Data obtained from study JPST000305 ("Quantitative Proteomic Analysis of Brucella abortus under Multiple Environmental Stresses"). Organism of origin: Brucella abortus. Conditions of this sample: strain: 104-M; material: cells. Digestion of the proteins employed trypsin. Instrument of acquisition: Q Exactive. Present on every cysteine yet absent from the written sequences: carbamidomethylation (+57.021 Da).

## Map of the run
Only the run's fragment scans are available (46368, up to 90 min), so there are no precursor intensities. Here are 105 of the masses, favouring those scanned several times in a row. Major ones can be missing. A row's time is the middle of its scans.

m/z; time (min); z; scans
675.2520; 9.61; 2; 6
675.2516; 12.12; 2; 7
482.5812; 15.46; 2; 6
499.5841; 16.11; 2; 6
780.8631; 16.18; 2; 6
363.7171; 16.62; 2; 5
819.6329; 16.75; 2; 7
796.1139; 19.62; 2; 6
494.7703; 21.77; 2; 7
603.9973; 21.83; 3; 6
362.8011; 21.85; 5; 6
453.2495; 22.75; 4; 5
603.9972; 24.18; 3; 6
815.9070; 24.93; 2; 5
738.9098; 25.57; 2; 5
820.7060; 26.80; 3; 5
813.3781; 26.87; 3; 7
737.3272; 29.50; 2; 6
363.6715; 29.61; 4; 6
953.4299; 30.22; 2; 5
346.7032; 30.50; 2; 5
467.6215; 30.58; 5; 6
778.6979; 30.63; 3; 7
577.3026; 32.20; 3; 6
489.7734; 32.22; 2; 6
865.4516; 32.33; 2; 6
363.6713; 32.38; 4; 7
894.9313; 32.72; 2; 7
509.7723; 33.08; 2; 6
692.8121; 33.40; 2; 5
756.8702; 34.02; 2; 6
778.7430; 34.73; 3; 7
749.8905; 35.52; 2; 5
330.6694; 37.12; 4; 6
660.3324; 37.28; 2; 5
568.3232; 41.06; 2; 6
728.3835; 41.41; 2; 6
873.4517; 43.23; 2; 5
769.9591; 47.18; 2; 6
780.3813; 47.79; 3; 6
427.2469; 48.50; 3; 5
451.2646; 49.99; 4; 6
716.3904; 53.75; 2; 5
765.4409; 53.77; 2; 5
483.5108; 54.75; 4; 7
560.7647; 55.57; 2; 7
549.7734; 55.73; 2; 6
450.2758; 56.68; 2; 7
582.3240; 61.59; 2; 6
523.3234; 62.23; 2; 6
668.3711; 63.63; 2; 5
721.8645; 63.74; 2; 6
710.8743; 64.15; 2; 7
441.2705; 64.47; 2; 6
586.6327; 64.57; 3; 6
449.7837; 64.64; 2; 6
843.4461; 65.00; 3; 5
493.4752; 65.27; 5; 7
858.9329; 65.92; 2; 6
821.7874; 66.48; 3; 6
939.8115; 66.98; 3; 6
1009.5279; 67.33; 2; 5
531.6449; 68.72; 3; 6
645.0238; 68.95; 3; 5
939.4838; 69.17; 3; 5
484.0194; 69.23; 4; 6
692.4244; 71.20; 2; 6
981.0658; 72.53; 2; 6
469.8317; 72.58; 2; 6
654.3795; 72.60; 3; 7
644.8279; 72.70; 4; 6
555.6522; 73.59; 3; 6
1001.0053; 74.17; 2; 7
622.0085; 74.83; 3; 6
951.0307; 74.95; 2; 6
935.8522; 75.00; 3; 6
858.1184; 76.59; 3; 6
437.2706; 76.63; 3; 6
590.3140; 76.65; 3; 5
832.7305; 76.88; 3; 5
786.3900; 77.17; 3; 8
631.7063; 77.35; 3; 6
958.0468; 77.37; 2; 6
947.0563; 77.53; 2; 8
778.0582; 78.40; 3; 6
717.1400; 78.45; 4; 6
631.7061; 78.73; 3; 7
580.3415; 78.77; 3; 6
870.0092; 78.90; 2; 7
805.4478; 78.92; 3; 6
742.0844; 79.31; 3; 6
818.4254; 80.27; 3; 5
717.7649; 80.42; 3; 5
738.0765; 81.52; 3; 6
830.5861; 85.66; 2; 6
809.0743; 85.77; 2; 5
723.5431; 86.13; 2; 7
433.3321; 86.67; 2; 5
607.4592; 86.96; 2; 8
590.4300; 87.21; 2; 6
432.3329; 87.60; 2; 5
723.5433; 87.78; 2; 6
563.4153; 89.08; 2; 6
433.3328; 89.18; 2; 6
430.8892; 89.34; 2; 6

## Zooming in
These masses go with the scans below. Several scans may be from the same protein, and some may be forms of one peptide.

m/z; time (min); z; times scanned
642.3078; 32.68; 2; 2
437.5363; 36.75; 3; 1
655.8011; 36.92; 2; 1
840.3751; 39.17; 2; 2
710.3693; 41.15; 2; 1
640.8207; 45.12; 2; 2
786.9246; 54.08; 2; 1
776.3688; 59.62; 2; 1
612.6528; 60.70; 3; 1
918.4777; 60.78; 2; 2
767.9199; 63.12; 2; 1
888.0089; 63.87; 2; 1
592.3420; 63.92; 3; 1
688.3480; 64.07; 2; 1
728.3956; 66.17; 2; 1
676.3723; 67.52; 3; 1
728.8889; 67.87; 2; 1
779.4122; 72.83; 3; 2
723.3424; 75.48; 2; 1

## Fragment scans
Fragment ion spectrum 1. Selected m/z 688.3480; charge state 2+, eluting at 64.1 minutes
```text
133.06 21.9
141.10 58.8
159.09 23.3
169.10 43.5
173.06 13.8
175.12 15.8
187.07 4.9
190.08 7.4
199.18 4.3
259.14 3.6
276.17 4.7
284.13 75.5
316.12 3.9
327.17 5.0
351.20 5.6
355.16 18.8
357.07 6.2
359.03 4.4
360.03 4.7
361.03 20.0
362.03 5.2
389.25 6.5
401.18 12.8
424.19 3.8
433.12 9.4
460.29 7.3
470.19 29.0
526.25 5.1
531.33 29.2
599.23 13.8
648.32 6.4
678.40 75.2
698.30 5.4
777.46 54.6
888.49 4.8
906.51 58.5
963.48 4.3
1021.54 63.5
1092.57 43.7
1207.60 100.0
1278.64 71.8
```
ID: PADADEVFAALTR
Conf.: 99%
Interpreted peaks: 175.12: y1; 276.17: y2; 389.25: y3; 460.29: y4; 531.33: y5; 678.40: y6; 777.46: y7; 906.51: y8; 1021.54: y9; 1092.57: y10; 1207.60: y11; 1278.64: y12; 169.10: b2; 284.13: b3; 355.16: b4; 470.19: b5; 599.23: b6; 698.30: b7; 259.14: y2-17; 888.49: y8-18; 141.10: a2; 327.17: a4; 187.07: int AD; 316.12: int ADE

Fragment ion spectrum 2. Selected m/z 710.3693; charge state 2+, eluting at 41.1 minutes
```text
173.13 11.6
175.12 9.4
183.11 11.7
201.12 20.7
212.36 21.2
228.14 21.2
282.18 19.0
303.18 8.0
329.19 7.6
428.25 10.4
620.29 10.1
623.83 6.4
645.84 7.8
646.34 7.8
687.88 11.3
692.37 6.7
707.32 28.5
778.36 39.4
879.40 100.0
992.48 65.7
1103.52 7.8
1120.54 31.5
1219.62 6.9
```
ID: VTVQLTASGMEQR
Conf.: 99%
Interpreted peaks: 175.12: y1; 303.18: y2; 620.29: y5; 707.32: y6; 778.36: y7; 879.40: y8; 992.48: y9; 1120.54: y10; 1219.62: y11; 201.12: b2; 428.25: b4; 1103.52: y10-17; 183.11: b2-18; 282.18: b3-18; 173.13: a2; 228.14: int VQ; 329.19: int TVQ

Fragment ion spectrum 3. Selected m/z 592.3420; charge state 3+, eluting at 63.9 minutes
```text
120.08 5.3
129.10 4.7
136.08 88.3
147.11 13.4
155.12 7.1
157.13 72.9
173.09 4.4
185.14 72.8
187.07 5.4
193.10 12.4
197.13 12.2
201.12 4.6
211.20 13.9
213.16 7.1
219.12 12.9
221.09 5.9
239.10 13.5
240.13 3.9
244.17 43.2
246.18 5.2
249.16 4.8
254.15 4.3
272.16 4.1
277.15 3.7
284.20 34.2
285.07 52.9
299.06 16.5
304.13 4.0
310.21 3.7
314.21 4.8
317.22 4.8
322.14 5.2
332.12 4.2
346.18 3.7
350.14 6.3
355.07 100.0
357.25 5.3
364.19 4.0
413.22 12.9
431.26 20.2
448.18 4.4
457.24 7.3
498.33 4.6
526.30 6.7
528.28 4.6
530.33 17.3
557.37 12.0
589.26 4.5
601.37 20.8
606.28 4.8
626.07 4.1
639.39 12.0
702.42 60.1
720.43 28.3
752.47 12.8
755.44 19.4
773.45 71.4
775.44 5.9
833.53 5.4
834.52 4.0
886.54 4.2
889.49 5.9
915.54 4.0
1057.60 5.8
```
ID: AIVLTGYGNIATAVNAVK
Conf.: 99%
Interpreted peaks: 147.11: y1; 246.18: y2; 317.22: y3; 431.26: y4; 530.33: y5; 601.37: y6; 702.42: y7; 773.45: y8; 886.54: y9; 1057.60: y11; 284.20: b3; 498.33: b5; 775.44: b8; 889.49: b9; 129.10: y1-18; 755.44: y8-18; 157.13: a2; 173.09: int AT; 213.16: int IV; 254.15: int LTG-18; 272.16: int LTG; 304.13: int TGY-18; 314.21: int VLT; 322.14: int TGY; 136.08: Imm-Y

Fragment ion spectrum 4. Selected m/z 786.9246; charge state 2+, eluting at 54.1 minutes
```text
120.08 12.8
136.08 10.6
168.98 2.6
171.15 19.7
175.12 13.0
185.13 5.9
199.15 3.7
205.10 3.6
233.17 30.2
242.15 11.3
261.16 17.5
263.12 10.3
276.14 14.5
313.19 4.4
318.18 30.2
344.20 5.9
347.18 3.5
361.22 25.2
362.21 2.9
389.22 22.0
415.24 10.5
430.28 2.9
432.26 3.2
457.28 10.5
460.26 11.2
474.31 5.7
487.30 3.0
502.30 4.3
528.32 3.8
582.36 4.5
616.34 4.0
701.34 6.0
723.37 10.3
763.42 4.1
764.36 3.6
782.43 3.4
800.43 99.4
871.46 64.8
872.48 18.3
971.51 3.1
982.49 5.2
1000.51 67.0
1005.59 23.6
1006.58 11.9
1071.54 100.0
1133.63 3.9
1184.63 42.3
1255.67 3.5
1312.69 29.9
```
ID: LFGALAEAPSEQAIR
Conf.: 99%
Interpreted peaks: 175.12: y1; 487.30: y4; 616.34: y5; 800.43: y7; 871.46: y8; 1000.51: y9; 1071.54: y10; 1184.63: y11; 1255.67: y12; 1312.69: y13; 261.16: b2; 318.18: b3; 389.22: b4; 502.30: b5; 233.17: a2; 361.22: a4; 474.31: a5; 185.13: int AL; 205.10: int FG; 242.15: int GAL; 276.14: int FGA; 313.19: int QAI; 120.08: Imm-F

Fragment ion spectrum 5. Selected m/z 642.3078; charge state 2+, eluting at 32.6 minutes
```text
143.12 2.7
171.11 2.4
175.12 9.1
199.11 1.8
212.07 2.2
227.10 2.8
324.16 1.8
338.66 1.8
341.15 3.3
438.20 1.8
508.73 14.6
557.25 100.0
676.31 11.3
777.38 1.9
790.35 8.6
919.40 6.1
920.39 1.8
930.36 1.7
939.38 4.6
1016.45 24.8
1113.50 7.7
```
ID: VAPPENPMSADR
Conf.: 99%
Interpreted peaks: 175.12: y1; 676.31: y6; 338.66: y6^2+; 790.35: y7; 919.40: y8; 1016.45: y9; 508.73: y9^2+; 1113.50: y10; 557.25: y10^2+; 171.11: b2; 143.12: a2; 199.11: int PE-28; 227.10: int PE; 324.16: int PPE; 341.15: int PEN; 438.20: int PPEN

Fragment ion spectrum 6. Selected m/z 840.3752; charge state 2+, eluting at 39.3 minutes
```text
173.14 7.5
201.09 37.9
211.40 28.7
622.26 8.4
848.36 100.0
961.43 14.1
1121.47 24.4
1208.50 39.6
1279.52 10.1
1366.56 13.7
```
ID: AELSASCLPETECGR
Conf.: 99%
Interpreted peaks: 622.26: y5; 848.36: y7; 961.43: y8; 1121.47: y9; 1208.50: y10; 1279.52: y11; 1366.56: y12; 201.09: b2

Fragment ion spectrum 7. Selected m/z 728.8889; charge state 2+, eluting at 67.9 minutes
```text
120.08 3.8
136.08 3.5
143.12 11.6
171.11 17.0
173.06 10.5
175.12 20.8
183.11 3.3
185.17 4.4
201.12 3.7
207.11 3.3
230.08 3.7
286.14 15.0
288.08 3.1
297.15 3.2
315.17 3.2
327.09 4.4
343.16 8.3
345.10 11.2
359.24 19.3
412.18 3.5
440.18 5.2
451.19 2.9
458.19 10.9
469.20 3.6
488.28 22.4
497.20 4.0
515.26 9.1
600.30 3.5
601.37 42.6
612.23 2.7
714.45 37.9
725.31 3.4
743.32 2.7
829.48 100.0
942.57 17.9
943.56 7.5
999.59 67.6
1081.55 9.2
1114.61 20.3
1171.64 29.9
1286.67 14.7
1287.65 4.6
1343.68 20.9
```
ID: LGDGN[Deamidated]GLDIIEAIR
Conf.: 99%
Interpreted peaks: 175.12: y1; 359.24: y3; 488.28: y4; 601.37: y5; 714.45: y6; 829.48: y7; 942.57: y8; 999.59: y9; 1114.61: y10; 1171.64: y11; 1286.67: y12; 1343.68: y13; 171.11: b2; 286.14: b3; 343.16: b4; 458.19: b5; 743.32: b8; 440.18: b5-18; 497.20: b6-18; 725.31: b8-18; 143.12: a2; 315.17: a4; 173.06: int GD; 230.08: int GDG; 345.10: int GDGN[Deamidated]

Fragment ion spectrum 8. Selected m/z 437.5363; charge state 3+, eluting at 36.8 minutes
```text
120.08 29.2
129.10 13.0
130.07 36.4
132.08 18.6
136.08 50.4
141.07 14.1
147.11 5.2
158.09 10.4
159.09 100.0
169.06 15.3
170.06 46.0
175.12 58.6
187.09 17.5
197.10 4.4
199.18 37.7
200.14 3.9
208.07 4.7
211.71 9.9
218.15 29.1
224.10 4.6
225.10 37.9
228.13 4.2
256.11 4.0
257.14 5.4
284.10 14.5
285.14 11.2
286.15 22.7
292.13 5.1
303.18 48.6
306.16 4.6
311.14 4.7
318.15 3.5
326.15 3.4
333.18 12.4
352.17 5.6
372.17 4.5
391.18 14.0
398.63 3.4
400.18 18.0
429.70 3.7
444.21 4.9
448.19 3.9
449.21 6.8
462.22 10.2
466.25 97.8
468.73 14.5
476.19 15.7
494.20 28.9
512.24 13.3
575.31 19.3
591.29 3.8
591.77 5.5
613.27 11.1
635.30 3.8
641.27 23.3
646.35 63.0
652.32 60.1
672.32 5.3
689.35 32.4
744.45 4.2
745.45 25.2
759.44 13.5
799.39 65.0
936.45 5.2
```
ID: EGTSHFWYQR
Conf.: 99%
Interpreted peaks: 175.12: y1; 303.18: y2; 466.25: y3; 652.32: y4; 799.39: y5; 936.45: y6; 468.73: y6^2+; 512.24: y7^2+; 158.09: y1-17; 286.15: y2-17; 449.21: y3-17; 635.30: y4-17; 318.15: y4-17^2+; 169.06: b2-18; 494.20: b5-18; 641.27: b6-18; 197.10: int SH-28; 225.10: int SH; 257.14: int HF-28; 285.14: int HF; 292.13: int YQ; 326.15: int TSH; 372.17: int SHF; 120.08: Imm-F; 136.08: Imm-Y; 159.09: Imm-W

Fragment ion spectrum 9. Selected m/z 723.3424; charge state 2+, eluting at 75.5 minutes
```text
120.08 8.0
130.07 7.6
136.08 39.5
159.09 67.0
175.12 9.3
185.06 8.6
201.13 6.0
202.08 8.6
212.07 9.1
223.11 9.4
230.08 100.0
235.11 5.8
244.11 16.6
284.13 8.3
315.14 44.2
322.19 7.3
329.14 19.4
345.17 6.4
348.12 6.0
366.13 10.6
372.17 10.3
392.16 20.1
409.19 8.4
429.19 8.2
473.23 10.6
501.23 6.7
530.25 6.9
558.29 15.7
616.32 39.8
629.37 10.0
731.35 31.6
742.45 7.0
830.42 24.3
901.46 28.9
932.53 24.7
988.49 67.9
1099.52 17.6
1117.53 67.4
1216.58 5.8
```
ID: DNVESAVDFFFR
Conf.: 99%
Interpreted peaks: 175.12: y1; 322.19: y2; 616.32: y4; 731.35: y5; 830.42: y6; 901.46: y7; 988.49: y8; 1117.53: y9; 1216.58: y10; 230.08: b2; 329.14: b3; 1099.52: y9-18; 212.07: b2-18; 202.08: a2; 120.08: Imm-F

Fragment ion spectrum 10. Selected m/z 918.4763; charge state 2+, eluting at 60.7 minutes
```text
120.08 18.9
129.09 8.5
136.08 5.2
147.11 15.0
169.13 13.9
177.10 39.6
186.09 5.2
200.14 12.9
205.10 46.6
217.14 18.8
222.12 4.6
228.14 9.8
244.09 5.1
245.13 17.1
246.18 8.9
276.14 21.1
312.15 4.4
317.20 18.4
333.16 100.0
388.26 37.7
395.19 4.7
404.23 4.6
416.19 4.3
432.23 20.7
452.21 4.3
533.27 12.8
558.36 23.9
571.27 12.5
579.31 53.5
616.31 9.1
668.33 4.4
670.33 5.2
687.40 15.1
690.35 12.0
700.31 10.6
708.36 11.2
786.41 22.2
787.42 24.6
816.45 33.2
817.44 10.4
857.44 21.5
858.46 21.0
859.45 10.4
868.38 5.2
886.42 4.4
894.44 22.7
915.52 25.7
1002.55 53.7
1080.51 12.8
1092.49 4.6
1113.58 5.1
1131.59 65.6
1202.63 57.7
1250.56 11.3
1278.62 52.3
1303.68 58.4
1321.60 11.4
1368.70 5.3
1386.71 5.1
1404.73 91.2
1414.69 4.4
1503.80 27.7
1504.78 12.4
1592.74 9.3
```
ID: GFQVTTAESVEEGIAAVK
Conf.: 99%
Interpreted peaks: 147.11: y1; 246.18: y2; 388.26: y4; 558.36: y6; 687.40: y7; 816.45: y8; 915.52: y9; 1002.55: y10; 1131.59: y11; 1202.63: y12; 1303.68: y13; 1404.73: y14; 1503.80: y15; 205.10: b2; 333.16: b3; 432.23: b4; 533.27: b5; 1113.58: y11-18; 1386.71: y14-18; 616.31: b6-18; 177.10: a2; 404.23: a4; 200.14: int QV-28; 228.14: int QV; 120.08: Imm-F
Another precursor seems to contribute: IMANEPTWWEPAYTK, charge 2, m/z 918.94; its peaks: 245.13: b2; 579.31: y5; 708.36: y6; 894.44: y7; 1080.51: y8; 1278.62: y10; 1592.74: y13

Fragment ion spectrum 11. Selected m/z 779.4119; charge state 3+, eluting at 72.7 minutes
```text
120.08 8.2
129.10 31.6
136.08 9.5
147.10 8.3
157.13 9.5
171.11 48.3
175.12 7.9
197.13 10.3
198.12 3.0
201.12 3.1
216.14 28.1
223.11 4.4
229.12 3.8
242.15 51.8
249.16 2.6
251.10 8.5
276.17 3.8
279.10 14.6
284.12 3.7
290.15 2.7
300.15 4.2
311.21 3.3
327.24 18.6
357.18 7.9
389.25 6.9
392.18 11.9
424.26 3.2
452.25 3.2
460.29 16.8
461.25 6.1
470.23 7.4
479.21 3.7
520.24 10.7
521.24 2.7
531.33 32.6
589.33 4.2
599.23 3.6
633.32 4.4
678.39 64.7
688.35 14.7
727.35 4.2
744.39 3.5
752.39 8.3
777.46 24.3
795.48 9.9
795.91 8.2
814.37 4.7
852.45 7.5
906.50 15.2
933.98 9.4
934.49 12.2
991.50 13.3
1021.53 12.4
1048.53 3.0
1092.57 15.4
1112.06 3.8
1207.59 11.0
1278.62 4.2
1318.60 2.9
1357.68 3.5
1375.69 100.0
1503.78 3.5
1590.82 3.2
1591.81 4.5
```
Relative to scan 1, this peptide measures about 960.53 Da heavier. Recurring here: that scan's y5, y6, y7, y8, y9, y10, y11 and y12.
ID: LGAIDYLSKPADADEVFAALTR
Conf.: 99%
Interpreted peaks: 175.12: y1; 276.17: y2; 389.25: y3; 460.29: y4; 531.33: y5; 678.39: y6; 777.46: y7; 906.50: y8; 1021.53: y9; 1092.57: y10; 1207.59: y11; 1278.62: y12; 1375.69: y13; 688.35: y13^2+; 1503.78: y14; 752.39: y14^2+; 1590.82: y15; 795.91: y15^2+; 852.45: y16^2+; 933.98: y17^2+; 991.50: y18^2+; 1112.06: y21^2+; 171.11: b2; 242.15: b3; 633.32: b6; 1357.68: y13-18; 452.25: b5-18; 198.12: int SK-18; 201.12: int LS; 216.14: int SK; 229.12: int ID; 251.10: int DY-28; 279.10: int DY; 284.12: int PAD; 290.15: int FAA; 300.15: int AID; 357.18: int GAID; 392.18: int IDY; 479.21: int DYLS; 599.23: int PADADE; 120.08: Imm-F; 136.08: Imm-Y; 934.49: y17^2+ 13C; 1591.81: y15 13C

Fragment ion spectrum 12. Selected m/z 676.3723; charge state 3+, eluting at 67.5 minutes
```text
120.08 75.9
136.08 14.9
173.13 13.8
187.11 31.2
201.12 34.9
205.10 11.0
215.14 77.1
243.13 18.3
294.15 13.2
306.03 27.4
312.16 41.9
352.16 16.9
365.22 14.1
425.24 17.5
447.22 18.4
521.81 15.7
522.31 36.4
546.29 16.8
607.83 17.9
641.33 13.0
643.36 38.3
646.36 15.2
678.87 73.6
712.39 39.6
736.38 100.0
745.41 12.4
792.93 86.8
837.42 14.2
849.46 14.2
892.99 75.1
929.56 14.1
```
ID: ELSLIDAAGDTIVPFRPGR
Conf.: 99%
Interpreted peaks: 365.22: y6^2+; 521.81: y9^2+; 607.83: y11^2+; 643.36: y12^2+; 678.87: y13^2+; 736.38: y14^2+; 792.93: y15^2+; 849.46: y16^2+; 892.99: y17^2+; 243.13: b2; 712.39: y6-17; 312.16: b3-18; 425.24: b4-18; 215.14: a2; 173.13: int LS-28; 201.12: int LS; 120.08: Imm-F

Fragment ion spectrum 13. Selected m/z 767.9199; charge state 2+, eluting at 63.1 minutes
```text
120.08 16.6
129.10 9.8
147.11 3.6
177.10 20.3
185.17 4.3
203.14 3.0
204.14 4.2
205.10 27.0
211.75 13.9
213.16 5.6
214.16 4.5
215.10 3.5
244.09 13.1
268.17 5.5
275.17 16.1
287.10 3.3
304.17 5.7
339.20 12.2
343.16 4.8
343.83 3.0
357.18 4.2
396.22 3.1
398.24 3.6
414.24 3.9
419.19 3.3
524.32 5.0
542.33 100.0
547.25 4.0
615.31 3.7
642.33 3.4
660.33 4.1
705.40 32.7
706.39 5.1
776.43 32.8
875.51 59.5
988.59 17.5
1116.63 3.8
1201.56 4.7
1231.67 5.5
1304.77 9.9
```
ID: GFVDQIVAYPGLAGK
Conf.: 99%
Interpreted peaks: 147.11: y1; 204.14: y2; 275.17: y3; 542.33: y6; 705.40: y7; 776.43: y8; 875.51: y9; 988.59: y10; 1231.67: y12; 205.10: b2; 304.17: b3; 419.19: b4; 547.25: b5; 660.33: b6; 129.10: y1-18; 642.33: b6-18; 177.10: a2; 185.17: int IV-28; 213.16: int IV; 215.10: int VD; 244.09: int DQ; 268.17: int PGL; 339.20: int PGLA; 343.16: int VDQ; 357.18: int DQI; 396.22: int PGLAG; 120.08: Imm-F

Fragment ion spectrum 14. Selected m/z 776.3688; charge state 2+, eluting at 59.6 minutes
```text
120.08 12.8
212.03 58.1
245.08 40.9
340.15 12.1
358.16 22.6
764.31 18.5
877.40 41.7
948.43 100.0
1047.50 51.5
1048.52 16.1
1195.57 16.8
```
ID: EDLFVALCEHYR
Conf.: 99%
Interpreted peaks: 764.31: y5; 877.40: y6; 948.43: y7; 1047.50: y8; 245.08: b2; 358.16: b3; 340.15: b3-18; 120.08: Imm-F

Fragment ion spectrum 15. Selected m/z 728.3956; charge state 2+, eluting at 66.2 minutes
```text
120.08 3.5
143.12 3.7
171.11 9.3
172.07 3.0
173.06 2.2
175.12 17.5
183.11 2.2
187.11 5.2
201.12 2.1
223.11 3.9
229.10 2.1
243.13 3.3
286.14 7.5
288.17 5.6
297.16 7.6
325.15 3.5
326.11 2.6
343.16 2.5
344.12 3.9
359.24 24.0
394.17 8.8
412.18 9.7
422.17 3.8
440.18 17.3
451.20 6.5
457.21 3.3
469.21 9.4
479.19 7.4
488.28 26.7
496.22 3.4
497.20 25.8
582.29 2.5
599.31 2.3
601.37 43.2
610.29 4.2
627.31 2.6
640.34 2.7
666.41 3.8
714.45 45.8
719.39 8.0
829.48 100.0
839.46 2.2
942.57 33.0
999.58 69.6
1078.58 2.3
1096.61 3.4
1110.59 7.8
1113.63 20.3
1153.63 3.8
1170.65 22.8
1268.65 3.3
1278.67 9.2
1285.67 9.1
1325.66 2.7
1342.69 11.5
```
Compared with scan 7, this peptide measures about 0.99 Da lighter. Recurring here: scan 7's y1, y3, y4, y5, y6, y7, y8 and y9. Moved by the same mass: scan 7's b5 to 457.21, y10 to 1113.63, y11 to 1170.65, y12 to 1285.67, y13 to 1342.69.
ID: LGDGNGLDIIEAIR
Conf.: 99%
Interpreted peaks: 175.12: y1; 359.24: y3; 488.28: y4; 601.37: y5; 714.45: y6; 829.48: y7; 942.57: y8; 999.58: y9; 1113.63: y10; 1170.65: y11; 1285.67: y12; 1342.69: y13; 171.11: b2; 286.14: b3; 343.16: b4; 457.21: b5; 627.31: b7; 1096.61: y10-17; 1153.63: y11-17; 1268.65: y12-17; 1325.66: y13-17; 325.15: b4-18; 440.18: b5-17; 496.22: b6-18; 497.20: b6-17; 610.29: b7-17; 143.12: a2; 599.31: a7; 719.39: p-18^2+; 172.07: int GN; 173.06: int GD; 229.10: int GNG; 243.13: int IE; 344.12: int GDGN

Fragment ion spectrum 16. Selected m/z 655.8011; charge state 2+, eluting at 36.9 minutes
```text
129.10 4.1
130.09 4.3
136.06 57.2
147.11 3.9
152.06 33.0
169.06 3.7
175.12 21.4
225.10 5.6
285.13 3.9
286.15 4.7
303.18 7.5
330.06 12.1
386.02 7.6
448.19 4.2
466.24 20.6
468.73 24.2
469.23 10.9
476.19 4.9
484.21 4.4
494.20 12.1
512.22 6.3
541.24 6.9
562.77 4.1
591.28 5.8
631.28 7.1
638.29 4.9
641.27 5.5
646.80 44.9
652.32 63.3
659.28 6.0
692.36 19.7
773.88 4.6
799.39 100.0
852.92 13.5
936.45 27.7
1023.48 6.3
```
Same neutral mass as scan 8, in a different charge state and at about the same time. The peaks in common include scan 8's y1, y2, y3, y4, y5, y6 and y6^2+.
ID: EGTSHFWYQR
Conf.: 99%
Interpreted peaks: 175.12: y1; 303.18: y2; 466.24: y3; 652.32: y4; 799.39: y5; 936.45: y6; 468.73: y6^2+; 1023.48: y7; 562.77: y8^2+; 591.28: y9^2+; 659.28: b6; 286.15: y2-17; 169.06: b2-18; 494.20: b5-18; 641.27: b6-18; 631.28: a6; 646.80: p-18^2+; 225.10: int SH; 285.13: int HF

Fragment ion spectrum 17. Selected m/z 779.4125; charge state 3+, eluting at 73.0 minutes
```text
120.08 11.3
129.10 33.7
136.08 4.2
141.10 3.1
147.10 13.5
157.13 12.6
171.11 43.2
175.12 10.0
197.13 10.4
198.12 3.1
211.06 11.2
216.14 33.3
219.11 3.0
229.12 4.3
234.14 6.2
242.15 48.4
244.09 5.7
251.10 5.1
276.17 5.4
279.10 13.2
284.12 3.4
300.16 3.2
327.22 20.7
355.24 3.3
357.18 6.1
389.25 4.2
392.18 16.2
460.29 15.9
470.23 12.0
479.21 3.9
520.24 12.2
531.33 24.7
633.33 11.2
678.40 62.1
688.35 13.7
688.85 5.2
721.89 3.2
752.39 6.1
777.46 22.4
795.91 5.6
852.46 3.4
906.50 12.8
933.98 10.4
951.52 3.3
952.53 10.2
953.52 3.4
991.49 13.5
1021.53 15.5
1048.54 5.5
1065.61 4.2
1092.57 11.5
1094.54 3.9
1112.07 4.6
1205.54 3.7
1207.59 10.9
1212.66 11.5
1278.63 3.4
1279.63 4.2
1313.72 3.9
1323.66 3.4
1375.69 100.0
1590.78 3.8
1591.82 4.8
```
The same precursor as scan 11 and at about the same time. The peaks in common include scan 11's y13, y13^2+, y14^2+, y15^2+, y16^2+, y17^2+, y18^2+ and y21^2+.
ID: LGAIDYLSKPADADEVFAALTR
Conf.: 99%
Interpreted peaks: 175.12: y1; 276.17: y2; 389.25: y3; 460.29: y4; 531.33: y5; 678.40: y6; 777.46: y7; 906.50: y8; 1021.53: y9; 1092.57: y10; 1207.59: y11; 1278.63: y12; 1375.69: y13; 688.35: y13^2+; 752.39: y14^2+; 795.91: y15^2+; 852.46: y16^2+; 933.98: y17^2+; 991.49: y18^2+; 1112.07: y21^2+; 171.11: b2; 242.15: b3; 355.24: b4; 633.33: b6; 198.12: int SK-18; 216.14: int SK; 219.11: int FA; 229.12: int ID; 251.10: int DY-28; 279.10: int DY; 284.12: int PAD; 300.16: int AID; 357.18: int GAID; 392.18: int IDY; 479.21: int DYLS; 120.08: Imm-F; 136.08: Imm-Y; 1279.63: y12 13C

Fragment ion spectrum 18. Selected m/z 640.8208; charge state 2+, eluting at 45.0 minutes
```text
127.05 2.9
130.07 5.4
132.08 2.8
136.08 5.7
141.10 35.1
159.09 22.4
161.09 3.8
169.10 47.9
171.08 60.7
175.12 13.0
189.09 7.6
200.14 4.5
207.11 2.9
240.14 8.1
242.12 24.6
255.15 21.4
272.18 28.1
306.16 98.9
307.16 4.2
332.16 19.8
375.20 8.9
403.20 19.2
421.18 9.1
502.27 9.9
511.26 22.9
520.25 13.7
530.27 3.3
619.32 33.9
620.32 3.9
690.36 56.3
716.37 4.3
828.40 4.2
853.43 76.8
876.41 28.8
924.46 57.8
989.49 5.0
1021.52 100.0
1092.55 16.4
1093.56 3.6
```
ID: TSAPAYAVVDMR
Conf.: 99%
Interpreted peaks: 175.12: y1; 306.16: y2; 421.18: y3; 520.25: y4; 619.32: y5; 690.36: y6; 853.43: y7; 924.46: y8; 1021.52: y9; 511.26: y9^2+; 1092.55: y10; 189.09: b2; 171.08: b2-18; 242.12: b3-18; 161.09: a2; 141.10: int AP-28; 169.10: int AP; 240.14: int APA; 332.16: int PAY; 403.20: int APAY; 502.27: int PAYAV; 136.08: Imm-Y

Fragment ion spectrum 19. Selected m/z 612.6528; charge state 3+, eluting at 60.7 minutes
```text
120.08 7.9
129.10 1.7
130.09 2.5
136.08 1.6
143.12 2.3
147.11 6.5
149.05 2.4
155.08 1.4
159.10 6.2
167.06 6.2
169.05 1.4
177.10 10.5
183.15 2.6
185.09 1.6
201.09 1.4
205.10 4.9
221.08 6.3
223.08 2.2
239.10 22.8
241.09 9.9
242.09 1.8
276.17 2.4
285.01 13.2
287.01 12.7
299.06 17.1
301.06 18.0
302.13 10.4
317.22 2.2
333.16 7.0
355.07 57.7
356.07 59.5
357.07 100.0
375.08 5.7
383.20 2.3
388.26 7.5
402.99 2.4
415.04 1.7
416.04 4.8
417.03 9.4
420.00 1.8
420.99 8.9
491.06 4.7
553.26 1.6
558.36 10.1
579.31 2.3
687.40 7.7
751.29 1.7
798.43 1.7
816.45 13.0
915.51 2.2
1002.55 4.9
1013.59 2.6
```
Same neutral mass as scan 10, at another charge and at about the same time. Shared peaks include scan 10's b3, y1, y4, y6, y7, y8, y9 and y10.
ID: GFQVTTAESVEEGIAAVK
Conf.: 99%
Interpreted peaks: 147.11: y1; 317.22: y3; 388.26: y4; 558.36: y6; 687.40: y7; 816.45: y8; 915.51: y9; 1002.55: y10; 205.10: b2; 333.16: b3; 129.10: y1-18; 130.09: y1-17; 798.43: y8-18; 177.10: a2; 120.08: Imm-F

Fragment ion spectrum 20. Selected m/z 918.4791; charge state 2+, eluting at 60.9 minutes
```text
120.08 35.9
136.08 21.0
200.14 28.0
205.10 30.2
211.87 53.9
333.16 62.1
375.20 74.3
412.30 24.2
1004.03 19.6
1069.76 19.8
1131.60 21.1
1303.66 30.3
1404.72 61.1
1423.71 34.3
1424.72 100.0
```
The same precursor as scan 10 and at about the same time. Shared peaks include that scan's b2, b3, y11, y13 and y14.
ID: GFQVTTAESVEEGIAAVK
Conf.: 90%
Interpreted peaks: 1131.60: y11; 1303.66: y13; 1404.72: y14; 205.10: b2; 333.16: b3; 375.20: int FQV; 120.08: Imm-F

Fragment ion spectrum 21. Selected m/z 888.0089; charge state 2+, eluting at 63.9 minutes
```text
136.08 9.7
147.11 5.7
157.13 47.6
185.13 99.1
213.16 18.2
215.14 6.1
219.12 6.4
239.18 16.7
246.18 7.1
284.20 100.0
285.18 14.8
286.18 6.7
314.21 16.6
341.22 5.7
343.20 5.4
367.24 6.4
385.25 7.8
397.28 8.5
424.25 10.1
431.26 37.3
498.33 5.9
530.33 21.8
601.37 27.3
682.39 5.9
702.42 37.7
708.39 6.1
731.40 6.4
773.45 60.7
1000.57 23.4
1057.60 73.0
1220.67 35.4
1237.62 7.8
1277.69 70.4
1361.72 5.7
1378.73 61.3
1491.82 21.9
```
The same neutral mass as scan 3, in a different charge state and at about the same time. Recurring here: scan 3's y1, y2, y4, y5, y6, y7, y8 and y11.
ID: AIVLTGYGNIATAVNAVK
Conf.: 99%
Interpreted peaks: 147.11: y1; 246.18: y2; 431.26: y4; 530.33: y5; 601.37: y6; 702.42: y7; 773.45: y8; 1000.57: y10; 1057.60: y11; 1220.67: y12; 1277.69: y13; 1378.73: y14; 1491.82: y15; 185.13: b2; 284.20: b3; 397.28: b4; 498.33: b5; 1361.72: y14-17; 157.13: a2; 213.16: int IV; 215.14: int LT; 286.18: int IAT; 314.21: int VLT; 343.20: int ATAV; 136.08: Imm-Y

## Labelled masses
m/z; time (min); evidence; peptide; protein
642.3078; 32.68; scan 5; VAPPENPMSADR; DNA-binding response regulator (Q57FN7)
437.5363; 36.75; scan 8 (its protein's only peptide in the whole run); EGTSHFWYQR; Succinate dehydrogenase hydrophobic membrane anchor subunit (Q57AZ3) (rests on one peptide)
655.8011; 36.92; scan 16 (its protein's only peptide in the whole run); EGTSHFWYQR; Succinate dehydrogenase hydrophobic membrane anchor subunit (Q57AZ3) (rests on one peptide)
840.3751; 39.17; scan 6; AELSASCLPETECGR; Transcriptional regulator, TetR family (Q579X0)
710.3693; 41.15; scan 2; VTVQLTASGMEQR; ftsQ
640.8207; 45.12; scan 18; TSAPAYAVVDMR; DNA-binding response regulator (Q57FN7)
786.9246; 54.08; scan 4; LFGALAEAPSEQAIR; Transcriptional regulator, TetR family (Q579X0)
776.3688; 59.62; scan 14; EDLFVALCEHYR; Transcriptional regulator, TetR family (Q579X0)
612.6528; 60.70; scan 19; GFQVTTAESVEEGIAAVK; DNA-binding response regulator (Q57FN7)
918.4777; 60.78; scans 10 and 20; GFQVTTAESVEEGIAAVK; DNA-binding response regulator (Q57FN7)
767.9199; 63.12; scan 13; GFVDQIVAYPGLAGK; ftsQ
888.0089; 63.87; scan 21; AIVLTGYGNIATAVNAVK; DNA-binding response regulator (Q57FN7)
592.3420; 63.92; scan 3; AIVLTGYGNIATAVNAVK; DNA-binding response regulator (Q57FN7)
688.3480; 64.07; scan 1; PADADEVFAALTR; DNA-binding response regulator (Q57FN7)
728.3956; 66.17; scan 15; LGDGNGLDIIEAIR; DNA-binding response regulator (Q57FN7)
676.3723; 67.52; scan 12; ELSLIDAAGDTIVPFRPGR; ftsQ
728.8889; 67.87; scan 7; LGDGN[Deamidated]GLDIIEAIR; DNA-binding response regulator (Q57FN7)
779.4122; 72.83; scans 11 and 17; LGAIDYLSKPADADEVFAALTR; DNA-binding response regulator (Q57FN7)
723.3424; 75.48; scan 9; DNVESAVDFFFR; Transcriptional regulator, TetR family (Q579X0)

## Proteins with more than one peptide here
- Scans 1, 3, 5, 7, 10, 11, 15, 17, 18, 19, 20 and 21: 7 peptides of DNA-binding response regulator (BruAb1_0134, Q57FN7). These scans cover residues 39-82, 90-129 and 135-146 of its 187 residues.
- Scans 2, 12 and 13: 3 peptides of Cell division protein FtsQ (ftsQ, Q57C82). These scans cover residues 147-165, 183-197 and 258-270 of its 288 residues.
- Scans 4, 6, 9 and 14: 4 peptides of Transcriptional regulator, TetR family (BruAb2_0116, Q579X0). These scans cover residues 28-42, 97-108 and 216-242 of its 247 residues.